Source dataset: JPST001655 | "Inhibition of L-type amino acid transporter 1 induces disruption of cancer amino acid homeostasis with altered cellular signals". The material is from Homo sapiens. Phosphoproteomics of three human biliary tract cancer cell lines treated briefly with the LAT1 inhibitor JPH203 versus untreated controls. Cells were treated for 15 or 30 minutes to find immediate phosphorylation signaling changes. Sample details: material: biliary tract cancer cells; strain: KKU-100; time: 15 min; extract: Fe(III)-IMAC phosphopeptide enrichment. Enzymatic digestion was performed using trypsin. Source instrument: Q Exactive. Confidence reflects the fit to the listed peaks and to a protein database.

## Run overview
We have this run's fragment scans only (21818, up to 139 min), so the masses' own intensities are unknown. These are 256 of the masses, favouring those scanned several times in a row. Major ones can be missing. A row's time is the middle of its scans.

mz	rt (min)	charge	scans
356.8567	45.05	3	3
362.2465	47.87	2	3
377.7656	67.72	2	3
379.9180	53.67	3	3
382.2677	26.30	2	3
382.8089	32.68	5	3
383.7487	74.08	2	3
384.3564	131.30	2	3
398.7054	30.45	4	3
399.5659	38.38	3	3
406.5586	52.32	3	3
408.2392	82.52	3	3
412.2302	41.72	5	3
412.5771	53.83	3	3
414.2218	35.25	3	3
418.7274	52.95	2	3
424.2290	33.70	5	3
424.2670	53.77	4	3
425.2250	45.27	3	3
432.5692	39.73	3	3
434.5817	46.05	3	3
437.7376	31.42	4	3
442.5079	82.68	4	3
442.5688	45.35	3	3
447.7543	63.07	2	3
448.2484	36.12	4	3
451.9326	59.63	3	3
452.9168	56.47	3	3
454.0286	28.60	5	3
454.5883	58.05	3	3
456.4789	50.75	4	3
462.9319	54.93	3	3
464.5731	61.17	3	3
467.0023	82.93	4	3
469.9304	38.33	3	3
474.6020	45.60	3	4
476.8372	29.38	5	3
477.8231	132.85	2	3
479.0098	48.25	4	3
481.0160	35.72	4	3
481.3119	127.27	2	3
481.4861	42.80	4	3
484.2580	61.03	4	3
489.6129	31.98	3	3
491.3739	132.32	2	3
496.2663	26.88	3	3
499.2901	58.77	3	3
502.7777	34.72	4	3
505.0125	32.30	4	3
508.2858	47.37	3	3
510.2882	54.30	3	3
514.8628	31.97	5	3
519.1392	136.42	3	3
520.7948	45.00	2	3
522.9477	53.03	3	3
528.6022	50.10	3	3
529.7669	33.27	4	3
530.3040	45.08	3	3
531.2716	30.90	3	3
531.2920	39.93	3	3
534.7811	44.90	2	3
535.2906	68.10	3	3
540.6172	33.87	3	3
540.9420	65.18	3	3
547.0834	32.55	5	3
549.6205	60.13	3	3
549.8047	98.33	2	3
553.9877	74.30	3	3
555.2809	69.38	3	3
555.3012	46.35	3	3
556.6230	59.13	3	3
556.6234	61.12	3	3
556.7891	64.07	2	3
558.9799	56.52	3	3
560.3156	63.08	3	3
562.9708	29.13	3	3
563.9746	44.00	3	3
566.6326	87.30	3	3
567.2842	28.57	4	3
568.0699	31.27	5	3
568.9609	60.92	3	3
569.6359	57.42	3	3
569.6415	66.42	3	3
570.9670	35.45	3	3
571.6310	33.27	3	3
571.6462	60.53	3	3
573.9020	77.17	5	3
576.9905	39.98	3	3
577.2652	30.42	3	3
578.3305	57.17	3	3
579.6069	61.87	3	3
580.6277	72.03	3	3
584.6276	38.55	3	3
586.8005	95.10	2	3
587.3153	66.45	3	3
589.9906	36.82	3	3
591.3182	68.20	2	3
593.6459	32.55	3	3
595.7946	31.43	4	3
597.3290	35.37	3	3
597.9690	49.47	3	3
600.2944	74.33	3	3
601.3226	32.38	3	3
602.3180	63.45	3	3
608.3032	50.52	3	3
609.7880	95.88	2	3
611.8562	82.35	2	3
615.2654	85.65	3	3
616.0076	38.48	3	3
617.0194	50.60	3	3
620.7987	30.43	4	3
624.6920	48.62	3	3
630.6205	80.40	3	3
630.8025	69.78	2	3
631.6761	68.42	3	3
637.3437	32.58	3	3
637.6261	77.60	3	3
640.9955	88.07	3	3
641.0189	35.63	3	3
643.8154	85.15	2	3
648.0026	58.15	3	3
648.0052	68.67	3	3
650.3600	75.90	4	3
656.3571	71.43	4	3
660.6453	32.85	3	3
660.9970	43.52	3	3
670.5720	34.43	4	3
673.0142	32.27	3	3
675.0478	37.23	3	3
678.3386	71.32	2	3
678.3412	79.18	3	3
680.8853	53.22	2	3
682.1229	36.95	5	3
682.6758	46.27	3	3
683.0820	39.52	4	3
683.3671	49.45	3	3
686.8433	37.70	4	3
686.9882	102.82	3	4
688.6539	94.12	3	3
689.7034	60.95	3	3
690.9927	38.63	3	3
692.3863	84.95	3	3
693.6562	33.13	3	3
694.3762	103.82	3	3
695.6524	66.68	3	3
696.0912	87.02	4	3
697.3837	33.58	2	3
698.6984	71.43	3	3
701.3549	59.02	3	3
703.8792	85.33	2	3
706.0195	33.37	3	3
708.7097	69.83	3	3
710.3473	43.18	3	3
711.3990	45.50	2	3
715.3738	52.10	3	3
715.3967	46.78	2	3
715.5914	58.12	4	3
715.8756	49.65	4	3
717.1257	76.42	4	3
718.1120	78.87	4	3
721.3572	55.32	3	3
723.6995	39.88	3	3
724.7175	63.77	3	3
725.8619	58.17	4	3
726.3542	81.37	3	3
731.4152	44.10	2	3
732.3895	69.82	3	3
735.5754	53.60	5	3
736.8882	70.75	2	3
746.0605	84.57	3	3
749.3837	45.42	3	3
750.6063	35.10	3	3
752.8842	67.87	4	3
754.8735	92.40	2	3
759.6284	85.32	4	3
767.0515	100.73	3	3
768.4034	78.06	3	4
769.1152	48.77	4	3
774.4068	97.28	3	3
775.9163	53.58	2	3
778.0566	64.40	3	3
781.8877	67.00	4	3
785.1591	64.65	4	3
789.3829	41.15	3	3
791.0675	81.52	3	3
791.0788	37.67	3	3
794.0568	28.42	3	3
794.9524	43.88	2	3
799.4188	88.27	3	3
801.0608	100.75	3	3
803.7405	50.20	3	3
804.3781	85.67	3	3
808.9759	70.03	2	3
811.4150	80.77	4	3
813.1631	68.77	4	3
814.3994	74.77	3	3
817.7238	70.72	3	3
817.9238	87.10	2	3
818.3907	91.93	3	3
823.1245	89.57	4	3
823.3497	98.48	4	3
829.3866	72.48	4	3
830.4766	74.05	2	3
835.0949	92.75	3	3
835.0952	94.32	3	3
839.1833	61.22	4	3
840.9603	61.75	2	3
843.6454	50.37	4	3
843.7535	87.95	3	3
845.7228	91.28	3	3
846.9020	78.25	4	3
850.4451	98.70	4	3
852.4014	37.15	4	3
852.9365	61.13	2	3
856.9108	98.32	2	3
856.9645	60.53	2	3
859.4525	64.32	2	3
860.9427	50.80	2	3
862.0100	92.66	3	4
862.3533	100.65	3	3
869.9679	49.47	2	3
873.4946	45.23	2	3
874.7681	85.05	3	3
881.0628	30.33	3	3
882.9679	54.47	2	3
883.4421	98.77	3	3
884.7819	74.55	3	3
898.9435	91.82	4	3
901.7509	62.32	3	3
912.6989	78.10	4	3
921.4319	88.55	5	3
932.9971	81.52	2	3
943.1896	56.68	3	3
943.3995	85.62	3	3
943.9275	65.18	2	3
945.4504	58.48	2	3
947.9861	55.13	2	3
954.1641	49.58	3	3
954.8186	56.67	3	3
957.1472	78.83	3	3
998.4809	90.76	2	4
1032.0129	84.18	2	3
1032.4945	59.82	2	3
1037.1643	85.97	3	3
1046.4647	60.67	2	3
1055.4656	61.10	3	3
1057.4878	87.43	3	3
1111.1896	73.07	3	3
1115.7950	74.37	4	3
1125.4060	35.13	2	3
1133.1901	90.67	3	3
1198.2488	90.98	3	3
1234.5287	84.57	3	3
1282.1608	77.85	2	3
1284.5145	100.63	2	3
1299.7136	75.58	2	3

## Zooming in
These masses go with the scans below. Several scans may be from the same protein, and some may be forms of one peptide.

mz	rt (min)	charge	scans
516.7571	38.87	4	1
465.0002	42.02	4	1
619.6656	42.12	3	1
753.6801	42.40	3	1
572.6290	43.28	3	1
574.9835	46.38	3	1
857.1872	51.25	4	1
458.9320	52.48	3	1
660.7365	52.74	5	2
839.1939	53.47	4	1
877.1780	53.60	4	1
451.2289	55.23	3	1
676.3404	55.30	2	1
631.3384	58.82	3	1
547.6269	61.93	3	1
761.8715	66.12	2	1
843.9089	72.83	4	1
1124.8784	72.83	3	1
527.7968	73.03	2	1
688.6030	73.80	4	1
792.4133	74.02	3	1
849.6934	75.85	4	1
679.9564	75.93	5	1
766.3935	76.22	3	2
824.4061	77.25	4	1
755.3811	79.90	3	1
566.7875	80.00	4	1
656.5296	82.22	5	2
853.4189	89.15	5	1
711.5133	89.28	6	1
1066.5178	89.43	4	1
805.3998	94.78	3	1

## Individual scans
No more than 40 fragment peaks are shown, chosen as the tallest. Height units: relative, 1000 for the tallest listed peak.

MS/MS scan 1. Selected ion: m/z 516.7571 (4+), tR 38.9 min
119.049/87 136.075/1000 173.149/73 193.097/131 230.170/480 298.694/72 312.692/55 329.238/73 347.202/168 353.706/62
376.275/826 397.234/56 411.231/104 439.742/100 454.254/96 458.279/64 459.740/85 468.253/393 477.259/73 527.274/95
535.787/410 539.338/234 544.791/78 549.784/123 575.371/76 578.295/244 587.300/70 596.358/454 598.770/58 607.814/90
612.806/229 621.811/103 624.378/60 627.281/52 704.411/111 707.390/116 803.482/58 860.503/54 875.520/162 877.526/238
Putative IDs:
1. [+229.1629]-RTHS[+79.9663]QGGYGSQGYK[+229.1629] (prob. 98%)
Labelled peaks:
m/z 136.075: imm(Y)
m/z 376.275: y1
m/z 230.170: whole tag
m/z 596.358: y3
m/z 468.253: b7-H3PO4^2
m/z 578.295: b9-H3PO4^2
m/z 539.338: y2
m/z 347.202: b4-H3PO4^2
m/z 549.784: b8-H3PO4^2
m/z 707.390: y4-NH3
m/z 411.231: b5-H3PO4^2
m/z 621.811: b10-H3PO4^2
m/z 439.742: b6-H3PO4^2
m/z 624.378: b3
m/z 598.770: b8^2
m/z 312.692: b3^2
m/z 627.281: b9^2

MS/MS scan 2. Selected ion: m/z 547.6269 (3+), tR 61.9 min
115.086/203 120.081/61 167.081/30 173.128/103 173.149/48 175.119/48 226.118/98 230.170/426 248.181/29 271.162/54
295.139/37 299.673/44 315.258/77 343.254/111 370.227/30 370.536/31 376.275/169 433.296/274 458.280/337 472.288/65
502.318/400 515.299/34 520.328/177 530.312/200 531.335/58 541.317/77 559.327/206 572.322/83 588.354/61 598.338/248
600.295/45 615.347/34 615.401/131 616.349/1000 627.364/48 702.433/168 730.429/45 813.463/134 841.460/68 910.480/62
Putative IDs:
1. [+229.1629]-LDTGPQSLS[+79.9663]GK[+229.1629] (prob. 95%)
Labelled peaks:
m/z 616.349: b4
m/z 230.170: whole tag
m/z 502.318: y3-H3PO4
m/z 458.280: b2
m/z 433.296: y2
m/z 598.338: b4-H2O
m/z 559.327: b3
m/z 376.275: y1
m/z 702.433: y5-H3PO4
m/z 813.463: a6
m/z 615.401: y4-H3PO4
m/z 343.254: b1
m/z 226.118: PQ internal
m/z 315.258: a1
m/z 541.317: b3-H2O
m/z 841.460: b6
m/z 910.480: b7-H2O
m/z 588.354: a4
m/z 531.335: a3
m/z 600.295: y3

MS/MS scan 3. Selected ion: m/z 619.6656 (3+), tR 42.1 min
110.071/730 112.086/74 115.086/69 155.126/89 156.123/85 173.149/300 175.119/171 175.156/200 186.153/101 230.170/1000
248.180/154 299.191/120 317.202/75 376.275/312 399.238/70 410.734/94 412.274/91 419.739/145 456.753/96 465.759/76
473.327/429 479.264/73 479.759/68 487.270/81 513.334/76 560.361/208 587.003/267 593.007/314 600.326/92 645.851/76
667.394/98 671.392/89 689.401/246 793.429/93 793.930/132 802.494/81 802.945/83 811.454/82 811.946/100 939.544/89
Putative IDs:
1. [+229.1629]-S[+79.9663]IHRDHIESPK[+229.1629] (prob. 99%)
Labelled peaks:
m/z 230.170: whole tag
m/z 110.071: imm(H)
m/z 473.327: y2
m/z 376.275: y1
m/z 587.003: precursor-H3PO4^3
m/z 689.401: y4
m/z 560.361: y3
m/z 410.734: b5-H3PO4^2
m/z 600.326: b8-H3PO4^2
m/z 412.274: b2-H3PO4
m/z 939.544: y6
m/z 671.392: y4-H2O
m/z 112.086: imm(R-NH3)
m/z 479.264: b6-H3PO4^2

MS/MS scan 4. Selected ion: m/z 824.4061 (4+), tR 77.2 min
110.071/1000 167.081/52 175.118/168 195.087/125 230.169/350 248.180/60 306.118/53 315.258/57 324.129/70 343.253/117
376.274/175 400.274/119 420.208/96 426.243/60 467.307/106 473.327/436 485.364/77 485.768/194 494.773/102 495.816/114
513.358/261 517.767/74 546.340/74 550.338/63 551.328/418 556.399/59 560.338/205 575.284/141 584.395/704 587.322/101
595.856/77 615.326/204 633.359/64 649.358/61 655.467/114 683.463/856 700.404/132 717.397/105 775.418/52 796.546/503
Putative IDs:
1. [+229.1629]-LGIAVIHGEAQDAESDLVDGRHS[+79.9663]PPM[+15.9949]VR (prob. 98%)
Labelled peaks:
m/z 110.071: imm(H)
m/z 683.463: b5
m/z 584.395: b4
m/z 796.546: b6
m/z 551.328: b9-H2O^2
m/z 230.169: whole tag
m/z 513.358: b3
m/z 560.338: b9^2
m/z 615.326: y5
m/z 175.118: y1
m/z 575.284: y10-H3PO4^2
m/z 195.087: HG internal
m/z 400.274: b2
m/z 343.253: b1
m/z 655.467: a5
m/z 495.816: b8^2
m/z 467.307: b7^2
m/z 717.397: b12^2
m/z 595.856: b10^2
m/z 485.364: a3
m/z 517.767: y9-H3PO4^2
m/z 324.129: HGE internal
m/z 556.399: a4
m/z 315.258: a1
m/z 306.118: HGE-H2O internal

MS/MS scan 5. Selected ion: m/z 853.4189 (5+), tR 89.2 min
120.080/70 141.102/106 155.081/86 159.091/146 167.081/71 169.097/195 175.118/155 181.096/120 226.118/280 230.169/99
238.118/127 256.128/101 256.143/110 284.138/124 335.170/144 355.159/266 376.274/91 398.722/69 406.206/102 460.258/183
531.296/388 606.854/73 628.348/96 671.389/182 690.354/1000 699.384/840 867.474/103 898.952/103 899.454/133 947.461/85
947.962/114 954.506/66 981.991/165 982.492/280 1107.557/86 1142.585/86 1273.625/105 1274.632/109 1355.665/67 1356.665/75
Putative IDs:
1. [+229.1629]-TEAPAPASSTPQEPWPGPTAPS[+79.9663]PTSRPPWAVDPAFAER (prob. 85%)
Labelled peaks:
m/z 690.354: y6
m/z 699.384: b5
m/z 531.296: b3
m/z 226.118: PQ internal
m/z 982.492: y18-H3PO4^2 isotope
m/z 355.159: PQE internal
m/z 169.097: AP internal
m/z 460.258: b2
m/z 671.389: a5
m/z 981.991: y18-H3PO4^2
m/z 175.118: y1
m/z 159.091: imm(W)
m/z 899.454: y16^2 isotope
m/z 238.118: PAS-H2O internal
m/z 284.138: PW internal
m/z 256.143: PW-CO internal
m/z 141.102: AP-CO internal
m/z 867.474: b7
m/z 898.952: y16^2
m/z 256.128: PAS internal
m/z 230.169: whole tag
m/z 628.348: b4
m/z 1142.585: b10
m/z 155.081: PG internal
m/z 1356.665: y12 isotope
m/z 120.080: imm(F)
m/z 1355.665: y12
m/z 954.506: b8

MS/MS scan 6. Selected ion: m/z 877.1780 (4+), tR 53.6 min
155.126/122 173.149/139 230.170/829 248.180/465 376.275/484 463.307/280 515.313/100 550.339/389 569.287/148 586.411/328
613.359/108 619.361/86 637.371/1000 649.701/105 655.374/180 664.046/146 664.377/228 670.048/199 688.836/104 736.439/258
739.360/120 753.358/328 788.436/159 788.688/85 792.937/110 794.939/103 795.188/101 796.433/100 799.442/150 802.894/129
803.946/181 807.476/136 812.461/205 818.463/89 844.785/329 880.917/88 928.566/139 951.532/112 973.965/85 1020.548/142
Putative IDs:
1. [+229.1629]-ERPVQSLK[+229.1629]TS[+79.9663]RDT[+79.9663]S[+79.9663]PSSGSAVSSSK[+229.1629] (prob. 15%)
2. [+229.1629]-ERPVQSLK[+229.1629]T[+79.9663]S[+79.9663]RDTS[+79.9663]PSSGSAVSSSK[+229.1629] (prob. 15%)
3. [+229.1629]-ERPVQSLK[+229.1629]TS[+79.9663]RDT[+79.9663]SPSS[+79.9663]GSAVSSSK[+229.1629] (prob. 10%)
4. [+229.1629]-ERPVQSLK[+229.1629]T[+79.9663]SRDT[+79.9663]S[+79.9663]PSSGSAVSSSK[+229.1629] (prob. 10%)
The peaks do not settle the modification site.
Labelled peaks for the leading candidate:
m/z 637.371: y4
m/z 230.170: whole tag
m/z 376.275: y1
m/z 550.339: y3
m/z 463.307: y2
m/z 736.439: y5
m/z 1020.548: y9-H2O
m/z 807.476: y6
m/z 951.532: y8
m/z 515.313: b2
m/z 619.361: y4-H2O

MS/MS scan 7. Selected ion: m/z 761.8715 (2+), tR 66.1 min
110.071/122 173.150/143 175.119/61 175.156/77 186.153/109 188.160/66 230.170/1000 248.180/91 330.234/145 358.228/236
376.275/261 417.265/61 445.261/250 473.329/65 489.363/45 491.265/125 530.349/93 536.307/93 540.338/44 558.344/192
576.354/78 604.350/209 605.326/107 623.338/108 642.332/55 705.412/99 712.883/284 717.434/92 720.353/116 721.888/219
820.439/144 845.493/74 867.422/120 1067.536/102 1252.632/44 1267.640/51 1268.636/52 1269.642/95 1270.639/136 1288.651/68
Putative IDs:
1. [+229.1629]-QSLFDS[+79.9663]C[+57.0215]K[+229.1629] (prob. 99%)
Labelled peaks:
m/z 230.170: whole tag
m/z 712.883: precursor-H3PO4^2
m/z 376.275: y1
m/z 445.261: b2
m/z 358.228: b1
m/z 558.344: b3
m/z 330.234: a1
m/z 820.439: b5
m/z 867.422: y5-H3PO4
m/z 720.353: y4-H3PO4
m/z 605.326: y3-H3PO4
m/z 1067.536: y7-H3PO4
m/z 705.412: b4
m/z 530.349: a3
m/z 536.307: y2
m/z 417.265: a2
m/z 540.338: b3-H2O

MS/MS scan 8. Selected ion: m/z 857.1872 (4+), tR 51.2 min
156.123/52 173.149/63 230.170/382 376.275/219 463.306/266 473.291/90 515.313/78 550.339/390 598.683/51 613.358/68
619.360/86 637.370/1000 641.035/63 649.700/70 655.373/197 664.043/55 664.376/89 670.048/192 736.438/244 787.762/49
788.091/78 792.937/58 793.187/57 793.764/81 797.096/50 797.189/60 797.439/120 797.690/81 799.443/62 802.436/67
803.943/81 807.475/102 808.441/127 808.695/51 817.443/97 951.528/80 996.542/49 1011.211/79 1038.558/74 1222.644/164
Putative IDs:
1. [+229.1629]-ERPVQS[+79.9663]LK[+229.1629]TSRDTS[+79.9663]PSSGSAVSSSK[+229.1629] (prob. 20%)
2. [+229.1629]-ERPVQSLK[+229.1629]TS[+79.9663]RDTS[+79.9663]PSSGSAVSSSK[+229.1629] (prob. 20%)
3. [+229.1629]-ERPVQSLK[+229.1629]T[+79.9663]SRDTS[+79.9663]PSSGSAVSSSK[+229.1629] (prob. 10%)
4. [+229.1629]-ERPVQSLK[+229.1629]TSRDT[+79.9663]S[+79.9663]PSSGSAVSSSK[+229.1629] (prob. 10%)
The peaks do not settle the modification site.
Labelled peaks for the leading candidate:
m/z 637.370: y4
m/z 550.339: y3
m/z 230.170: whole tag
m/z 463.306: y2
m/z 736.438: y5
m/z 376.275: y1
m/z 1222.644: y11
m/z 807.475: y6
m/z 619.360: y4-H2O
m/z 951.528: y8
m/z 515.313: b2
m/z 1038.558: y9

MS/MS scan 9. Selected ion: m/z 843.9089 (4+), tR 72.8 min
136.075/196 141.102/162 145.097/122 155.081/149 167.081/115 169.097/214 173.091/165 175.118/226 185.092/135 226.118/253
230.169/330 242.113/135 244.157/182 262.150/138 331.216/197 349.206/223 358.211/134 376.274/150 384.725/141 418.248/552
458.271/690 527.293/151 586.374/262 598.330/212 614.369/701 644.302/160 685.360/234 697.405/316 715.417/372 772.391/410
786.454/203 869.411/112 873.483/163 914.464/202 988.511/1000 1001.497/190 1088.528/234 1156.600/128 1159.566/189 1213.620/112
Putative IDs:
1. [+229.1629]-TSPVTASDPAGPSYAAATLQASSAASSAS[+79.9663]PVSR (prob. 99%)
Labelled peaks:
m/z 988.511: b8
m/z 614.369: b4
m/z 458.271: y4
m/z 418.248: b2
m/z 772.391: y8-H3PO4
m/z 715.417: b5
m/z 230.169: whole tag
m/z 697.405: b5-H2O
m/z 586.374: a4
m/z 226.118: PAG internal
m/z 1088.528: y12-H3PO4
m/z 685.360: y7-H3PO4
m/z 175.118: y1
m/z 169.097: PA internal
m/z 598.330: y6-H3PO4
m/z 786.454: b6
m/z 914.464: y10-H3PO4
m/z 331.216: b1
m/z 136.075: imm(Y)
m/z 1001.497: y11-H3PO4
m/z 1159.566: y13-H3PO4
m/z 173.091: TA internal
m/z 873.483: b7
m/z 141.102: PA-CO internal
m/z 527.293: y5-H3PO4
m/z 155.081: GP internal
m/z 262.150: y2
m/z 185.092: SP internal
m/z 242.113: GPS internal
m/z 1156.600: b10
m/z 145.097: TA-CO internal
m/z 167.081: SP-H2O internal
m/z 1213.620: b11

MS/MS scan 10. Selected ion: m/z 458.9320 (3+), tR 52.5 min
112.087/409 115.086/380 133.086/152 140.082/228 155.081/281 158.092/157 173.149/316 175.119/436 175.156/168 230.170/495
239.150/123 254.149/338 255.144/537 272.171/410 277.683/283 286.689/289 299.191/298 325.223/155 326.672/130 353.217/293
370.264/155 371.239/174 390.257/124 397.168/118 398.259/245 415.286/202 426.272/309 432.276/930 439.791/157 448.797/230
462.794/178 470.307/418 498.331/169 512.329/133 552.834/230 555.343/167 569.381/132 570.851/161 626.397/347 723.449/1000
Putative IDs:
1. [+229.1629]-S[+79.9663]VRPGVVVPR (prob. 99%)
Labelled peaks:
m/z 723.449: y7
m/z 255.144: y2-NH3
m/z 230.170: whole tag
m/z 175.119: y1
m/z 470.307: y4
m/z 272.171: y2
m/z 112.087: imm(R-NH3)
m/z 626.397: y6
m/z 254.149: PGV internal
m/z 426.272: precursor-H3PO4^3
m/z 353.217: PGVV internal
m/z 277.683: b3-H3PO4^2
m/z 155.081: PG internal
m/z 398.259: b2-H3PO4
m/z 371.239: y3
m/z 158.092: y1-NH3
m/z 569.381: y5
m/z 326.672: b3^2
m/z 397.168: b1

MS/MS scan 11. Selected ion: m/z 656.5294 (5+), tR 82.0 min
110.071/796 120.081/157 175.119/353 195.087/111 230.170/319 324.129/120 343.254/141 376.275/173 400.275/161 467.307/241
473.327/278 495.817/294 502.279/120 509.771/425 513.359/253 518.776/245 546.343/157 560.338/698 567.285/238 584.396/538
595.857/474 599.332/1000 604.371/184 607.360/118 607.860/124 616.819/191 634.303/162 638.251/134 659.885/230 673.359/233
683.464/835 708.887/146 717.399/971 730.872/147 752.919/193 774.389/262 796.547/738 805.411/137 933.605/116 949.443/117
Compared with scan 4, the neutral mass is about 15.98 Da lighter. Recurring here: scan 4's b5, b6, b7^2, b8^2, b9^2, b10^2, b12^2 and y1. Shifted by that mass: that scan's y5 to 599.332.
Putative IDs:
1. [+229.1629]-LGIAVIHGEAQDAESDLVDGRHS[+79.9663]PPMVR (prob. 99%)
Labelled peaks:
m/z 599.332: y5
m/z 717.399: b12^2
m/z 683.464: b5
m/z 110.071: imm(H)
m/z 796.547: b6
m/z 560.338: b9^2
m/z 584.396: b4
m/z 595.857: b10^2
m/z 509.771: y9-H3PO4^2
m/z 175.119: y1
m/z 230.170: whole tag
m/z 495.817: b8^2
m/z 774.389: y14-H3PO4^2
m/z 513.359: b3
m/z 467.307: b7^2
m/z 567.285: y10-H3PO4^2
m/z 673.359: y12-H3PO4^2
m/z 659.885: b11^2
m/z 752.919: b13^2
m/z 616.819: y11-H3PO4^2
m/z 400.275: b2
m/z 730.872: y13-H3PO4^2
m/z 708.887: b12-NH3^2
m/z 343.254: b1
m/z 805.411: y7-H3PO4
m/z 324.129: HGE internal
m/z 502.279: y4
m/z 933.605: b7
m/z 195.087: HG internal

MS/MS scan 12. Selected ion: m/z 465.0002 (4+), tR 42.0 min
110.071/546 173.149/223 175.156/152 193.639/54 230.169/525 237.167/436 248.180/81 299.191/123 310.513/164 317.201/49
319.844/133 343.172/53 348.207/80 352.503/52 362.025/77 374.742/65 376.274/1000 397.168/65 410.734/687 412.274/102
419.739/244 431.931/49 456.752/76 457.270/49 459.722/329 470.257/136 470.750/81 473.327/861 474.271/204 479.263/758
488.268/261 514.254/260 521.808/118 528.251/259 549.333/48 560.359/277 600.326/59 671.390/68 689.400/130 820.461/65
The same neutral mass as scan 3, in a different charge state and at about the same time. The peaks in common include scan 3's y1, y2, y3 and y4.
Putative IDs:
1. [+229.1629]-S[+79.9663]IHRDHIESPK[+229.1629] (prob. 99%)
Labelled peaks:
m/z 376.274: y1
m/z 473.327: y2
m/z 479.263: b6-H3PO4^2
m/z 410.734: b5-H3PO4^2
m/z 110.071: imm(H)
m/z 230.169: whole tag
m/z 237.167: y2^2
m/z 459.722: b5^2
m/z 560.359: y3
m/z 528.251: b6^2
m/z 689.400: y4
m/z 412.274: b2-H3PO4
m/z 671.390: y4-H2O
m/z 820.461: b5-H3PO4
m/z 397.168: b1
m/z 600.326: b8-H3PO4^2
m/z 352.503: b6^3
m/z 549.333: b3-H3PO4

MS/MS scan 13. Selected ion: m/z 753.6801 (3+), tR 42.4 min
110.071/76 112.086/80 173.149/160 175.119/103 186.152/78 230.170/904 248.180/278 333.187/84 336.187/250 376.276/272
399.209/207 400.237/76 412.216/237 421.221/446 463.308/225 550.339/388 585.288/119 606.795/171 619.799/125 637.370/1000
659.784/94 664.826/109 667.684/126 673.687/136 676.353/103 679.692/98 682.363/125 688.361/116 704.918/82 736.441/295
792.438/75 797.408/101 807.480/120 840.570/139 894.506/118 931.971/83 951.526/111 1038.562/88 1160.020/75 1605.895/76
Putative IDs:
1. [+229.1629]-T[+79.9663]SRDTS[+79.9663]PSSGSAVSSSK[+229.1629] (prob. 35%)
2. [+229.1629]-TS[+79.9663]RDTS[+79.9663]PSSGSAVSSSK[+229.1629] (prob. 35%)
3. [+229.1629]-T[+79.9663]SRDTSPS[+79.9663]SGSAVSSSK[+229.1629] (prob. 5%)
4. [+229.1629]-TS[+79.9663]RDTSPS[+79.9663]SGSAVSSSK[+229.1629] (prob. 5%)
The peaks do not settle the modification site.
Labelled peaks for the leading candidate:
m/z 637.370: y4
m/z 230.170: whole tag
m/z 550.339: y3
m/z 736.441: y5
m/z 376.276: y1
m/z 336.187: b4-H3PO4^2
m/z 463.308: y2
m/z 807.480: y6
m/z 894.506: y7
m/z 951.526: y8
m/z 1038.562: y9
m/z 112.086: imm(R-NH3)
m/z 400.237: b2-H3PO4

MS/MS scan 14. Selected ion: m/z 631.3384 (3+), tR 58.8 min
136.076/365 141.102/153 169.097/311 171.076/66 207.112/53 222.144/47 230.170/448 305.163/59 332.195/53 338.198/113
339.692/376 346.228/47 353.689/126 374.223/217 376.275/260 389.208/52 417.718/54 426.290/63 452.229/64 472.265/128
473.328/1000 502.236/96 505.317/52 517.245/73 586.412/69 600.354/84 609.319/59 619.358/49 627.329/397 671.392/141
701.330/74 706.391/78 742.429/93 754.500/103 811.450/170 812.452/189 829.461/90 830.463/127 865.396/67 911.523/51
Putative IDs:
1. [+229.1629]-GSPSS[+79.9663]PAGSTPAIPK[+229.1629] (prob. 60%)
2. [+229.1629]-GSPS[+79.9663]SPAGSTPAIPK[+229.1629] (prob. 20%)
3. [+229.1629]-GSPSSPAGST[+79.9663]PAIPK[+229.1629] (prob. 10%)
The peaks do not settle the modification site.
Labelled peaks for the leading candidate:
m/z 473.328: y2
m/z 230.170: whole tag
m/z 627.329: b5-H3PO4
m/z 376.275: y1
m/z 374.223: b2
m/z 754.500: y5
m/z 586.412: y3
m/z 346.228: a2

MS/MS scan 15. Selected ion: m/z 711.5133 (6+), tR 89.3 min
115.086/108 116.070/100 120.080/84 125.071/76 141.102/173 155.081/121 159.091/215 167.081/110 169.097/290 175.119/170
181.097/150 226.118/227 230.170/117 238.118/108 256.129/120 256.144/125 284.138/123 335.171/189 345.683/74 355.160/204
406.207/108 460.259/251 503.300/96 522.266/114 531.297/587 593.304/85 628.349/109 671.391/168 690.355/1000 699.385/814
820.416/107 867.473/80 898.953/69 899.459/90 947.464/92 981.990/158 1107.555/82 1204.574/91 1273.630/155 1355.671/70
Putative IDs:
1. [+229.1629]-TEAPAPASSTPQEPWPGPTAPS[+79.9663]PTSRPPWAVDPAFAER with an M+1 precursor (prob. 75%)
2. [+229.1629]-TEAPAPASST[+79.9663]PQEPWPGPTAPSPTSRPPWAVDPAFAER with an M+1 precursor (prob. 5%)
The peaks do not settle the modification site.
Labelled peaks for the leading candidate:
m/z 690.355: y6
m/z 699.385: b5
m/z 531.297: b3
m/z 169.097: AP internal
m/z 460.259: b2
m/z 226.118: PQ internal
m/z 159.091: imm(W)
m/z 355.160: PQE internal
m/z 141.102: AP-CO internal
m/z 175.119: y1
m/z 671.391: a5
m/z 981.990: y18-H3PO4^2
m/z 256.144: PW-CO internal
m/z 284.138: PW internal
m/z 155.081: PG internal
m/z 256.129: PAS internal
m/z 230.170: whole tag
m/z 522.266: y4
m/z 628.349: b4
m/z 238.118: PAS-H2O internal
m/z 503.300: a3
m/z 899.459: y16^2 isotope
m/z 593.304: y5
m/z 120.080: imm(F)
m/z 867.473: b7
m/z 345.683: y6^2
m/z 1355.671: y12
m/z 898.953: y16^2

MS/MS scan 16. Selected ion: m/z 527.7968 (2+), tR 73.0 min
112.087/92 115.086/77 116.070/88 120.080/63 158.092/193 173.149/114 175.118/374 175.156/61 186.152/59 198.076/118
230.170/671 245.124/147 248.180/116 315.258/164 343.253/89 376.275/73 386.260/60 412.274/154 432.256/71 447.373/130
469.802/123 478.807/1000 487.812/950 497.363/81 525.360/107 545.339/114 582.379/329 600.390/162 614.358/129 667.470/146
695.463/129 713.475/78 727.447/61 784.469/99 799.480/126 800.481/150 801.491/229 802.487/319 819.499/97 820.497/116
Putative IDs:
1. [+229.1629]-LS[+79.9663]LGLSR (prob. 98%)
Labelled peaks:
m/z 478.807: precursor-H3PO4^2
m/z 230.170: whole tag
m/z 175.118: y1
m/z 582.379: b4-H3PO4
m/z 158.092: y1-NH3
m/z 315.258: a1
m/z 412.274: b2-H3PO4
m/z 245.124: y2-NH3
m/z 614.358: y6-H3PO4
m/z 695.463: b5-H3PO4
m/z 545.339: y5
m/z 525.360: b3-H3PO4
m/z 112.087: imm(R-NH3)
m/z 343.253: b1
m/z 432.256: y4

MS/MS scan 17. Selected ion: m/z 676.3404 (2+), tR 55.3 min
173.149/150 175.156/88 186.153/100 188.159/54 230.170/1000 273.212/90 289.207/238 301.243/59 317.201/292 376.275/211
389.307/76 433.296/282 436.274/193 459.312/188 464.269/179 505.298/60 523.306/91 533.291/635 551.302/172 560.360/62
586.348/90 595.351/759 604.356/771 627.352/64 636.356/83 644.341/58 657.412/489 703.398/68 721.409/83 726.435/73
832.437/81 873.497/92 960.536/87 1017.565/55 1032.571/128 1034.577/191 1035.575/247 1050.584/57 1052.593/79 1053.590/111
Putative IDs:
1. [+229.1629]-SFS[+79.9663]PTM[+15.9949]K[+229.1629] (prob. 90%)
2. [+229.1629]-SFSPT[+79.9663]M[+15.9949]K[+229.1629] (prob. 10%)
The peaks do not settle the modification site.
Labelled peaks for the leading candidate:
m/z 230.170: whole tag
m/z 533.291: b3-H3PO4
m/z 657.412: y4-CH4SO
m/z 317.201: b1
m/z 289.207: a1
m/z 376.275: y1
m/z 436.274: a2
m/z 459.312: y2-CH4SO
m/z 464.269: b2
m/z 523.306: y2
m/z 721.409: y4
m/z 703.398: y4-H2O
m/z 627.352: precursor-H3PO4^2
m/z 560.360: y3-CH4SO
m/z 505.298: y2-H2O
m/z 644.341: precursor-CH4SO^2

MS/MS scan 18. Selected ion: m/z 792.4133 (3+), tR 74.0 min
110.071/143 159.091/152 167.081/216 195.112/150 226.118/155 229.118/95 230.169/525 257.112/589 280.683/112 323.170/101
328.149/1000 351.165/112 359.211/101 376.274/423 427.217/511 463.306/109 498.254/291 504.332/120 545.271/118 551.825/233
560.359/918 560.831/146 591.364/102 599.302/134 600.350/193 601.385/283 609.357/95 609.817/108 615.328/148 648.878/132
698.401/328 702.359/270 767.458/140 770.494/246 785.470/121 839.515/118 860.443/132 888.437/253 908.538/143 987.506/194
Putative IDs:
1. [+229.1629]-EQQSWVIS[+79.9663]PPQPSPQK[+229.1629] with an M+1 precursor (prob. 90%)
2. [+229.1629]-EQQSWVISPPQPS[+79.9663]PQK[+229.1629] with an M+1 precursor (prob. 5%)
The peaks do not settle the modification site.
Labelled peaks for the leading candidate:
m/z 230.169: whole tag
m/z 376.274: y1
m/z 601.385: y3
m/z 702.359: b4
m/z 888.437: b5
m/z 987.506: b6
m/z 159.091: imm(W)
m/z 615.328: b3
m/z 767.458: y5-H2O
m/z 860.443: a5
m/z 785.470: y5
m/z 504.332: y2
m/z 323.170: PPQ internal
m/z 359.211: b1

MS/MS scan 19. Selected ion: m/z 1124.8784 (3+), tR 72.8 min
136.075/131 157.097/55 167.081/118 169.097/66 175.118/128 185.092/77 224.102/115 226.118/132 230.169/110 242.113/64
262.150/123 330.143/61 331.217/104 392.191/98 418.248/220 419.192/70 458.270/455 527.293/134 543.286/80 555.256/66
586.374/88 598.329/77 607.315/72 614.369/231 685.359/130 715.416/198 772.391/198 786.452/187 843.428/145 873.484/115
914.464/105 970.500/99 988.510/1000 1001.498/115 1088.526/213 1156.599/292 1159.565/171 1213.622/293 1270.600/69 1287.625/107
Same neutral mass as scan 9, at another charge and at about the same time. Shared peaks include scan 9's b6, b7, b8, b10, b11, y1, y2 and y4.
Putative IDs:
1. [+229.1629]-TSPVTASDPAGPSYAAATLQASSAASSAS[+79.9663]PVSR (prob. 99%)
Labelled peaks:
m/z 988.510: b8
m/z 458.270: y4
m/z 1213.622: b11
m/z 1156.599: b10
m/z 614.369: b4
m/z 418.248: b2
m/z 1088.526: y12-H3PO4
m/z 772.391: y8-H3PO4
m/z 715.416: b5
m/z 786.452: b6
m/z 1159.565: y13-H3PO4
m/z 843.428: y9-H3PO4
m/z 527.293: y5-H3PO4
m/z 226.118: PAG internal
m/z 136.075: imm(Y)
m/z 685.359: y7-H3PO4
m/z 175.118: y1
m/z 262.150: y2
m/z 167.081: SP-H2O internal
m/z 1001.498: y11-H3PO4
m/z 224.102: GPS-H2O internal
m/z 873.484: b7
m/z 230.169: whole tag
m/z 1287.625: y14-H3PO4
m/z 914.464: y10-H3PO4
m/z 331.217: b1
m/z 970.500: b8-H2O
m/z 586.374: a4
m/z 185.092: SP internal
m/z 598.329: y6-H3PO4
m/z 419.192: PSYA internal
m/z 169.097: PA internal
m/z 242.113: GPS internal
m/z 157.097: SP-CO internal

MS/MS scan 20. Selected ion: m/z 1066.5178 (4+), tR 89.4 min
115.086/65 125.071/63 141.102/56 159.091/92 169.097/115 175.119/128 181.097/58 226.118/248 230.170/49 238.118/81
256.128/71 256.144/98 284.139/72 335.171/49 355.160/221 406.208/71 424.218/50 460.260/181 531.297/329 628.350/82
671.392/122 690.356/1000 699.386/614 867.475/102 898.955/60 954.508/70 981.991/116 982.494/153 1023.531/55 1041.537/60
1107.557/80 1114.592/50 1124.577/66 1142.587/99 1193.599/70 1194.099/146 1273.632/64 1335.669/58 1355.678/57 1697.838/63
The same neutral mass as scan 5, at another charge and at about the same time. Recurring here: that scan's b5, b7, b8, b10, y1, y6, y12 and y16^2.
Putative IDs:
1. [+229.1629]-TEAPAPASSTPQEPWPGPTAPS[+79.9663]PTSRPPWAVDPAFAER (prob. 85%)
Labelled peaks:
m/z 690.356: y6
m/z 699.386: b5
m/z 531.297: b3
m/z 226.118: PQ internal
m/z 355.160: PQE internal
m/z 460.260: b2
m/z 982.494: y18-H3PO4^2 isotope
m/z 1194.099: y23-H3PO4^2 isotope
m/z 175.119: y1
m/z 671.392: a5
m/z 981.991: y18-H3PO4^2
m/z 169.097: AP internal
m/z 867.475: b7
m/z 1142.587: b10
m/z 256.144: PW-CO internal
m/z 159.091: imm(W)
m/z 628.350: b4
m/z 238.118: PAS-H2O internal
m/z 284.139: PW internal
m/z 256.128: PAS internal
m/z 1193.599: y23-H3PO4^2
m/z 954.508: b8
m/z 1124.577: b10-H2O
m/z 898.955: y16^2
m/z 1041.537: b9
m/z 1355.678: y12
m/z 141.102: AP-CO internal
m/z 1023.531: b9-H2O
m/z 424.218: PAPAS internal
m/z 1114.592: a10
m/z 230.170: whole tag

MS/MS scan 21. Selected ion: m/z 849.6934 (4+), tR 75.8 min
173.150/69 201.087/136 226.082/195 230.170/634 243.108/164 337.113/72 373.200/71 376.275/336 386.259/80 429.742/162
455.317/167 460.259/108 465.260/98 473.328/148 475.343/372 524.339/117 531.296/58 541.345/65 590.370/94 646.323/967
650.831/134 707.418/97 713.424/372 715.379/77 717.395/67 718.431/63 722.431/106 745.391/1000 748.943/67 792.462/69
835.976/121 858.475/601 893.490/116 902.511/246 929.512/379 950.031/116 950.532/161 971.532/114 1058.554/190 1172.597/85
Putative IDs:
1. [+229.1629]-TEADVLAENQVLDSSAPK[+229.1629]S[+79.9663]PSQDVK[+229.1629] (prob. 98%)
Labelled peaks:
m/z 745.391: b5
m/z 646.323: b4
m/z 230.170: whole tag
m/z 858.475: b6
m/z 929.512: b7
m/z 475.343: y2
m/z 713.424: y9-H3PO4^2
m/z 376.275: y1
m/z 902.511: y6
m/z 1058.554: b8
m/z 455.317: PK[+229.1629] internal
m/z 243.108: NQ internal
m/z 950.532: y14-H3PO4^2 isotope
m/z 201.087: EA internal
m/z 835.976: y12-H3PO4^2
m/z 893.490: y13-H3PO4^2
m/z 950.031: y14-H3PO4^2
m/z 971.532: y7-H3PO4
m/z 460.259: b2
m/z 590.370: y3
m/z 1172.597: b9
m/z 792.462: y11-H3PO4^2
m/z 748.943: y10-H3PO4^2
m/z 717.395: a5
m/z 718.431: y4
m/z 531.296: b3

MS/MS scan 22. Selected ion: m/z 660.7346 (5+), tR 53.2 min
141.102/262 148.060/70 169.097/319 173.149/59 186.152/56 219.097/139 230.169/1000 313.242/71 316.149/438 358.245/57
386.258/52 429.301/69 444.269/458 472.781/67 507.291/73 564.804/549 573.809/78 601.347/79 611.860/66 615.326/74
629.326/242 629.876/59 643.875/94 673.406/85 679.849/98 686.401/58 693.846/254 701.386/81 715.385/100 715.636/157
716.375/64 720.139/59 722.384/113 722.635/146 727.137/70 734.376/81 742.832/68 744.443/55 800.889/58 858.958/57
Putative IDs:
1. [+229.1629]-K[+229.1629]GAGDGS[+79.9663]DEEVDGK[+229.1629]ADGAEAK[+229.1629]PAE (prob. 99%)
Labelled peaks:
m/z 230.169: whole tag
m/z 564.804: b8-H3PO4^2
m/z 444.269: b5^2
m/z 316.149: y3
m/z 169.097: PA internal
m/z 141.102: PA-CO internal
m/z 693.846: b10-H3PO4^2
m/z 629.326: b9-H3PO4^2
m/z 219.097: y2
m/z 673.406: y4
m/z 601.347: DGK[+229.1629]A internal
m/z 507.291: b7-H3PO4^2
m/z 148.060: y1
m/z 429.301: K[+229.1629]A internal
m/z 742.832: b10^2
m/z 472.781: b6^2
m/z 800.889: b12-H3PO4^2
m/z 358.245: b3^2
m/z 858.958: y13^2
m/z 744.443: y5

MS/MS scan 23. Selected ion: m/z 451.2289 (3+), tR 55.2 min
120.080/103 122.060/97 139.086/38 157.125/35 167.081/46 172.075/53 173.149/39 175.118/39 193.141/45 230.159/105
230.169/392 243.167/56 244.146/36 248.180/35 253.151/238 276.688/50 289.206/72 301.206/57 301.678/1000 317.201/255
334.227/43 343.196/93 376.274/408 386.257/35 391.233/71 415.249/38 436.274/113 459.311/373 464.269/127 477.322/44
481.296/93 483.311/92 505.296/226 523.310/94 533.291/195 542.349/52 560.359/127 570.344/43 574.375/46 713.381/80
The same neutral mass as scan 17, at another charge and at about the same time. Recurring here: scan 17's b1, b2, y1 and y2.
Putative IDs:
1. [+229.1629]-SFS[+79.9663]PTM[+15.9949]K[+229.1629] (prob. 95%)
Labelled peaks:
m/z 376.274: y1
m/z 230.169: whole tag
m/z 459.311: y2-CH4SO
m/z 317.201: b1
m/z 533.291: b3-H3PO4
m/z 464.269: b2
m/z 560.359: y3-CH4SO
m/z 436.274: a2
m/z 120.080: imm(F)
m/z 523.310: y2
m/z 289.206: a1

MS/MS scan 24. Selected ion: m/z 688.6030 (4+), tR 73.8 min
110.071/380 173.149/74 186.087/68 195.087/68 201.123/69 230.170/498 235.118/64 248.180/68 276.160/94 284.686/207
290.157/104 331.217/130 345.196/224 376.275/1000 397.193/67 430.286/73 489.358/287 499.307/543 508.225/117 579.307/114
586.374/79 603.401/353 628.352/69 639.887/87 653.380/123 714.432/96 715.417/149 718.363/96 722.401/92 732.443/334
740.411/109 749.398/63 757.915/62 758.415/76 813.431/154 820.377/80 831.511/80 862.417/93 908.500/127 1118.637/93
Putative IDs:
1. [+229.1629]-TVS[+79.9663]PGSVS[+79.9663]PIHGQGQVVENLK[+229.1629] (prob. 98%)
Labelled peaks:
m/z 376.275: y1
m/z 499.307: b3-H3PO4
m/z 230.170: whole tag
m/z 110.071: imm(H)
m/z 603.401: y3
m/z 732.443: y4
m/z 489.358: y2
m/z 715.417: y4-NH3
m/z 331.217: b1
m/z 653.380: b5-H3PO4
m/z 740.411: b6-H3PO4
m/z 714.432: y4-H2O
m/z 862.417: b15-H3PO4^2
m/z 831.511: y5
m/z 820.377: b6-H2O
m/z 586.374: y3-NH3
m/z 430.286: b2
m/z 186.087: GQ internal
m/z 195.087: HG internal

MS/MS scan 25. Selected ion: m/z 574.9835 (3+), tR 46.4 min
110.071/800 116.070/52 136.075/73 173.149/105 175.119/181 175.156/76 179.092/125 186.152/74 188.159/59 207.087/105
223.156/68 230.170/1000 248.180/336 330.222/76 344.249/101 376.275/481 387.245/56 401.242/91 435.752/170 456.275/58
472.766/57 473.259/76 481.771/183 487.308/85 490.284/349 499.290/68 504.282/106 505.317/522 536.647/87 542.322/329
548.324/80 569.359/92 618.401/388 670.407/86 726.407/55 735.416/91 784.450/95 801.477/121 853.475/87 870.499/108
Putative IDs:
1. [+229.1629]-RSLTNS[+79.9663]HLEK[+229.1629] (prob. 99%)
Labelled peaks:
m/z 230.170: whole tag
m/z 110.071: imm(H)
m/z 505.317: y2
m/z 376.275: y1
m/z 618.401: y3
m/z 542.322: precursor-H3PO4^3
m/z 435.752: b6-H3PO4^2
m/z 801.477: b5
m/z 870.499: b6-H3PO4
m/z 504.282: b7-H3PO4^2
m/z 784.450: b5-NH3
m/z 569.359: b3-NH3
m/z 401.242: b5^2
m/z 670.407: b4-NH3
m/z 487.308: y2-H2O
m/z 456.275: b2-NH3

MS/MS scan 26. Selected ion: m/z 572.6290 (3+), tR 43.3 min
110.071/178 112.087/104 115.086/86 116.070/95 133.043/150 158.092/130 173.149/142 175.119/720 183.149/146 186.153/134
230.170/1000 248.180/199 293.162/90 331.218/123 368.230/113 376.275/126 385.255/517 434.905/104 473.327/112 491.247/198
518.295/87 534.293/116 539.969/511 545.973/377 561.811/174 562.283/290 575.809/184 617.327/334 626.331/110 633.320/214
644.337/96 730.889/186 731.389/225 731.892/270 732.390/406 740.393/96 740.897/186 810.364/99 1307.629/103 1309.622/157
Putative IDs:
1. [+229.1629]-TC[+57.0215]AAC[+57.0215]K[+229.1629]T[+79.9663]PIR (prob. 99%)
Labelled peaks:
m/z 230.170: whole tag
m/z 175.119: y1
m/z 385.255: y3
m/z 539.969: precursor-H3PO4^3
m/z 617.327: b7-H3PO4^2
m/z 562.283: b3
m/z 633.320: b4
m/z 491.247: b2
m/z 575.809: b6^2
m/z 133.043: imm(C(cam))
m/z 158.092: y1-NH3
m/z 331.218: b1
m/z 534.293: a3
m/z 368.230: y3-NH3
m/z 112.087: imm(R-NH3)
m/z 518.295: C[+57.0215]K[+229.1629] internal

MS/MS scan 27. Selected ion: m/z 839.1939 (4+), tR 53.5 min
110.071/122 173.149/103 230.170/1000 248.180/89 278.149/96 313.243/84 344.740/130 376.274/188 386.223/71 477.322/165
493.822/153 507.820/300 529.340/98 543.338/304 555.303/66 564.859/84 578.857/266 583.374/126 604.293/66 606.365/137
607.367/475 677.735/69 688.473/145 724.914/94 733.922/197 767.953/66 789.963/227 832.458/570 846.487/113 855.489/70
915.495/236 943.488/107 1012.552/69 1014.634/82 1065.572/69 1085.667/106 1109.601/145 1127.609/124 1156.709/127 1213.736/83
Putative IDs:
1. [+229.1629]-TK[+229.1629]PTQAAGPSS[+79.9663]PQK[+229.1629]PPT[+79.9663]PEETK[+229.1629] (prob. 85%)
2. [+229.1629]-TK[+229.1629]PTQAAGPS[+79.9663]SPQK[+229.1629]PPT[+79.9663]PEETK[+229.1629] (prob. 10%)
The peaks do not settle the modification site.
Labelled peaks for the leading candidate:
m/z 230.170: whole tag
m/z 832.458: y5
m/z 607.367: b8^2
m/z 543.338: b6^2
m/z 507.820: b5^2
m/z 578.857: b7^2
m/z 915.495: y6-H3PO4
m/z 733.922: b11-H3PO4^2
m/z 376.274: y1
m/z 477.322: y2
m/z 688.473: b2
m/z 1109.601: y8-H3PO4
m/z 606.365: y3
m/z 344.740: b2^2
m/z 1156.709: b7
m/z 583.374: PQK[+229.1629] internal
m/z 1085.667: b6
m/z 1213.736: b8
m/z 1014.634: b5
m/z 1065.572: b14-NH3^2
m/z 1012.552: y7-H3PO4
m/z 555.303: y8-H3PO4^2
m/z 604.293: y8^2

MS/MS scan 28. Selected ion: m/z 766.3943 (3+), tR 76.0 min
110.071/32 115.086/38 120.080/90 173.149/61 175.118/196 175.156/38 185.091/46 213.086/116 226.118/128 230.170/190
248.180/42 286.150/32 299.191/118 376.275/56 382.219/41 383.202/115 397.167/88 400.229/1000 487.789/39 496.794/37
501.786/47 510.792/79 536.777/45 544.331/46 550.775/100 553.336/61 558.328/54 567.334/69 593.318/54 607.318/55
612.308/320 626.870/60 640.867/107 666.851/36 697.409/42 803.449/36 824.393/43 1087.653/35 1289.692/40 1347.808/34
Putative IDs:
1. [+229.1629]-S[+79.9663]PRPAGPQLFLPDPDPQR (prob. 90%)
Labelled peaks:
m/z 400.229: y3
m/z 612.308: y5
m/z 175.118: y1
m/z 230.170: whole tag
m/z 226.118: PQ internal
m/z 213.086: PD internal
m/z 383.202: y3-NH3
m/z 550.775: b8^2
m/z 120.080: imm(F)
m/z 397.167: b1
m/z 607.318: b9^2
m/z 558.328: b9-H3PO4^2
m/z 501.786: b8-H3PO4^2
m/z 185.091: PD-CO internal
m/z 824.393: y7
m/z 382.219: y3-H2O
m/z 286.150: y2-NH3

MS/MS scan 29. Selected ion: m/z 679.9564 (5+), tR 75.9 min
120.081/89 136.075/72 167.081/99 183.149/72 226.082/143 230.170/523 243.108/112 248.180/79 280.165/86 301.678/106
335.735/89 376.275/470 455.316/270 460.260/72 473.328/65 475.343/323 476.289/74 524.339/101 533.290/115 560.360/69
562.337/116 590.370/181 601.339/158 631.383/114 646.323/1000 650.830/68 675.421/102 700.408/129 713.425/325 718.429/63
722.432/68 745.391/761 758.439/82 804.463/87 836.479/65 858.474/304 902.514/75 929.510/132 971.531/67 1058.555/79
Same neutral mass as scan 21, in a different charge state and at about the same time. Recurring here: scan 21's b6, b7, b8, y1, y2, y3, y4 and y6.
Putative IDs:
1. [+229.1629]-TEADVLAENQVLDSSAPK[+229.1629]S[+79.9663]PSQDVK[+229.1629] (prob. 90%)
Labelled peaks:
m/z 646.323: b4
m/z 745.391: b5
m/z 230.170: whole tag
m/z 376.275: y1
m/z 713.425: y9-H3PO4^2
m/z 475.343: y2
m/z 858.474: b6
m/z 455.316: PK[+229.1629] internal
m/z 590.370: y3
m/z 929.510: b7
m/z 243.108: NQ internal
m/z 1058.555: b8
m/z 902.514: y6
m/z 460.260: b2
m/z 971.531: y7-H3PO4
m/z 718.429: y4

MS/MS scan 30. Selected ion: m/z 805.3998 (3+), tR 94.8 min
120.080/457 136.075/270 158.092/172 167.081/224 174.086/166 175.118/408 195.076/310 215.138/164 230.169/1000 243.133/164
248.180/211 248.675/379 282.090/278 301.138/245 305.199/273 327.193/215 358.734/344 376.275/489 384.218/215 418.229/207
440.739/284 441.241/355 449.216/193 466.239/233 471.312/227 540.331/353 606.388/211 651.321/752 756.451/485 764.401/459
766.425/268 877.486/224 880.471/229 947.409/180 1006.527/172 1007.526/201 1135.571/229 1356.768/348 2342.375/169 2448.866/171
Putative IDs:
1. [+42.0106]-AK[+229.1629]S[+79.9663]PENSTLEEILGQYQR (prob. 99%)
Labelled peaks:
m/z 230.169: whole tag
m/z 651.321: y5
m/z 764.401: y6
m/z 175.118: y1
m/z 540.331: b3-H3PO4
m/z 440.739: b6-H3PO4^2
m/z 136.075: imm(Y)
m/z 766.425: b5-H3PO4
m/z 466.239: y3
m/z 880.471: b6-H3PO4
m/z 1135.571: y9
m/z 471.312: b2
m/z 877.486: y7
m/z 1007.526: y8 isotope
m/z 449.216: y3-NH3
m/z 1006.527: y8
m/z 158.092: y1-NH3

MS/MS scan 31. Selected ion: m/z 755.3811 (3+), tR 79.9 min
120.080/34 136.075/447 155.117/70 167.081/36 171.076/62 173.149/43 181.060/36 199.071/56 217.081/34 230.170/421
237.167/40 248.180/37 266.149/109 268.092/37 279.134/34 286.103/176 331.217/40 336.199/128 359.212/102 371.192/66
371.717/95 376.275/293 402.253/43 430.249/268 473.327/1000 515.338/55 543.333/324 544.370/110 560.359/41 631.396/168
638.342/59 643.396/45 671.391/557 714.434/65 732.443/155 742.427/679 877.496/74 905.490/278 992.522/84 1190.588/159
Putative IDs:
1. [+229.1629]-EAIQAYSES[+79.9663]LMTSAPK[+229.1629] (prob. 95%)
Labelled peaks:
m/z 473.327: y2
m/z 742.427: b5
m/z 671.391: b4
m/z 136.075: imm(Y)
m/z 230.170: whole tag
m/z 543.333: b3
m/z 376.275: y1
m/z 905.490: b6
m/z 430.249: b2
m/z 631.396: y4
m/z 1190.588: b9-H3PO4
m/z 732.443: y5
m/z 359.212: b1
m/z 992.522: b7
m/z 877.496: a6
m/z 714.434: y5-H2O
m/z 199.071: SE-H2O internal
m/z 515.338: a3
m/z 643.396: a4
m/z 402.253: a2
m/z 331.217: a1
m/z 237.167: y2^2
m/z 217.081: SE internal

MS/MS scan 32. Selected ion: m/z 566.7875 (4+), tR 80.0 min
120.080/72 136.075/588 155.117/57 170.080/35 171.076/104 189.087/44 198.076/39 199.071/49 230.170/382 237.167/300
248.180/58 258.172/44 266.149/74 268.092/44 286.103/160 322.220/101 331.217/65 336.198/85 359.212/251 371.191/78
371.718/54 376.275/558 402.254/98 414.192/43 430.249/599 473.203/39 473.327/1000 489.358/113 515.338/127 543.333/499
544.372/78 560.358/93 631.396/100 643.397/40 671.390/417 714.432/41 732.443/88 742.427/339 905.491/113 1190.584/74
Same neutral mass as scan 31, at another charge and at about the same time. A modification may sit on another residue here, which would move the fragments between the two sites. Recurring here: that scan's b4, b5, b6, y1, y2, y2^2, y4 and y5.
Putative IDs:
1. [+229.1629]-EAIQAYS[+79.9663]ESLMTSAPK[+229.1629] (prob. 50%)
2. [+229.1629]-EAIQAYSES[+79.9663]LMTSAPK[+229.1629] (prob. 45%)
The peaks do not settle the modification site.
Labelled peaks for the leading candidate:
m/z 473.327: y2
m/z 430.249: b2
m/z 136.075: imm(Y)
m/z 376.275: y1
m/z 543.333: b3
m/z 671.390: b4
m/z 230.170: whole tag
m/z 742.427: b5
m/z 237.167: y2^2
m/z 359.212: b1
m/z 515.338: a3
m/z 905.491: b6
m/z 171.076: TS-H2O internal
m/z 631.396: y4
m/z 402.254: a2
m/z 732.443: y5
m/z 1190.584: b9-H3PO4
m/z 331.217: a1
m/z 189.087: TS internal
m/z 714.432: y5-H2O
m/z 643.397: a4

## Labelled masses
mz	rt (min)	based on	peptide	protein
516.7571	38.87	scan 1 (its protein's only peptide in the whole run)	[+229.1629]-RTHS[+79.9663]QGGYGSQGYK[+229.1629]	FARSA (rests on one peptide)
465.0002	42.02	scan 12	[+229.1629]-S[+79.9663]IHRDHIESPK[+229.1629]	CAMSAP2
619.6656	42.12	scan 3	[+229.1629]-S[+79.9663]IHRDHIESPK[+229.1629]	CAMSAP2
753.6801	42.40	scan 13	[+229.1629]-T[+79.9663]SRDTS[+79.9663]PSSGSAVSSSK[+229.1629] (site uncertain)	PPHLN1
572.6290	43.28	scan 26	[+229.1629]-TC[+57.0215]AAC[+57.0215]K[+229.1629]T[+79.9663]PIR	PDLIM7
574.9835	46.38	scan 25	[+229.1629]-RSLTNS[+79.9663]HLEK[+229.1629]	SLC38A1
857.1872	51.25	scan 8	[+229.1629]-ERPVQS[+79.9663]LK[+229.1629]TSRDTS[+79.9663]PSSGSAVSSSK[+229.1629] (only a guess)	PPHLN1, if the peptide is right
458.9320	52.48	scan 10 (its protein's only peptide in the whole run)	[+229.1629]-S[+79.9663]VRPGVVVPR	ANKRD33B (rests on one peptide)
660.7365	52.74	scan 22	[+229.1629]-K[+229.1629]GAGDGS[+79.9663]DEEVDGK[+229.1629]ADGAEAK[+229.1629]PAE	MYH9
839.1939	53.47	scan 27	[+229.1629]-TK[+229.1629]PTQAAGPSS[+79.9663]PQK[+229.1629]PPT[+79.9663]PEETK[+229.1629] (site uncertain)	XRCC1
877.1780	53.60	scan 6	[+229.1629]-ERPVQSLK[+229.1629]TS[+79.9663]RDT[+79.9663]S[+79.9663]PSSGSAVSSSK[+229.1629] (only a guess)	PPHLN1, if the peptide is right
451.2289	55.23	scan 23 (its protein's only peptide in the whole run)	[+229.1629]-SFS[+79.9663]PTM[+15.9949]K[+229.1629]	SBNO1 (rests on one peptide)
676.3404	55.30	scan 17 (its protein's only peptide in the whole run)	[+229.1629]-SFS[+79.9663]PTM[+15.9949]K[+229.1629] (site uncertain)	SBNO1 (rests on one peptide)
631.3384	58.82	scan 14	[+229.1629]-GSPSS[+79.9663]PAGSTPAIPK[+229.1629] (site uncertain)	ZNF532
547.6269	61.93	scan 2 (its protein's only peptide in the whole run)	[+229.1629]-LDTGPQSLS[+79.9663]GK[+229.1629]	GTF2F1 (rests on one peptide)
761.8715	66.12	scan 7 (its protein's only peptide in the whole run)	[+229.1629]-QSLFDS[+79.9663]C[+57.0215]K[+229.1629]	SLC15A4 (rests on one peptide)
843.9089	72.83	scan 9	[+229.1629]-TSPVTASDPAGPSYAAATLQASSAASSAS[+79.9663]PVSR	XRCC1
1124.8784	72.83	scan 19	[+229.1629]-TSPVTASDPAGPSYAAATLQASSAASSAS[+79.9663]PVSR	XRCC1
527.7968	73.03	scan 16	[+229.1629]-LS[+79.9663]LGLSR	PDLIM7 (or a close relative)
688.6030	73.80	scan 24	[+229.1629]-TVS[+79.9663]PGSVS[+79.9663]PIHGQGQVVENLK[+229.1629]	ITSN2
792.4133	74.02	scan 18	[+229.1629]-EQQSWVIS[+79.9663]PPQPSPQK[+229.1629] with an M+1 precursor (site uncertain)	CAMSAP2
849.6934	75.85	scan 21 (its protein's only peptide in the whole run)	[+229.1629]-TEADVLAENQVLDSSAPK[+229.1629]S[+79.9663]PSQDVK[+229.1629]	NUFIP1 (rests on one peptide)
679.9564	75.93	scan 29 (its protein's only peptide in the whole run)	[+229.1629]-TEADVLAENQVLDSSAPK[+229.1629]S[+79.9663]PSQDVK[+229.1629]	NUFIP1 (rests on one peptide)
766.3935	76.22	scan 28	[+229.1629]-S[+79.9663]PRPAGPQLFLPDPDPQR	PAXX
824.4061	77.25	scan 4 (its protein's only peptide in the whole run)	[+229.1629]-LGIAVIHGEAQDAESDLVDGRHS[+79.9663]PPM[+15.9949]VR	PRPSAP2 (rests on one peptide)
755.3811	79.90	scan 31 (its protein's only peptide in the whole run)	[+229.1629]-EAIQAYSES[+79.9663]LMTSAPK[+229.1629]	SCARB1 (or a close relative) (rests on one peptide)
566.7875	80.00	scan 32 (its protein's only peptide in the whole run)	[+229.1629]-EAIQAYS[+79.9663]ESLMTSAPK[+229.1629] (site uncertain)	SCARB1 (or a close relative) (rests on one peptide)
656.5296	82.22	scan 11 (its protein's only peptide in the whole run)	[+229.1629]-LGIAVIHGEAQDAESDLVDGRHS[+79.9663]PPMVR	PRPSAP2 (rests on one peptide)
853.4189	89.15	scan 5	[+229.1629]-TEAPAPASSTPQEPWPGPTAPS[+79.9663]PTSRPPWAVDPAFAER	PDLIM7
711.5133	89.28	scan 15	[+229.1629]-TEAPAPASSTPQEPWPGPTAPS[+79.9663]PTSRPPWAVDPAFAER with an M+1 precursor (uncertain)	PDLIM7, if the peptide is right
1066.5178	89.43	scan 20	[+229.1629]-TEAPAPASSTPQEPWPGPTAPS[+79.9663]PTSRPPWAVDPAFAER	PDLIM7
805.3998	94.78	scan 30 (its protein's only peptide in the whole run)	[+42.0106]-AK[+229.1629]S[+79.9663]PENSTLEEILGQYQR	SDCCAG8 (rests on one peptide)

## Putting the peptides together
- Scans 3, 12 and 18: 2 peptides of Calmodulin-regulated spectrin-associated protein 2 (CAMSAP2, Q08AD1). These scans cover residues 924-939 and 1268-1278 of its 1489 residues.
- Scans 5, 16, 20 and 26: 3 peptides of PDZ and LIM domain protein 7 (PDLIM7, Q9NR12). These scans cover residues 77-83, 196-233 and 366-375 of its 457 residues. 1 of the peptides could also come from a close relative. Scan 15 may belong here too.
- Scans 9, 19 and 27: 2 peptides of DNA repair protein XRCC1 (XRCC1, P18887). These scans cover residues 198-230 and 437-458 of its 633 residues.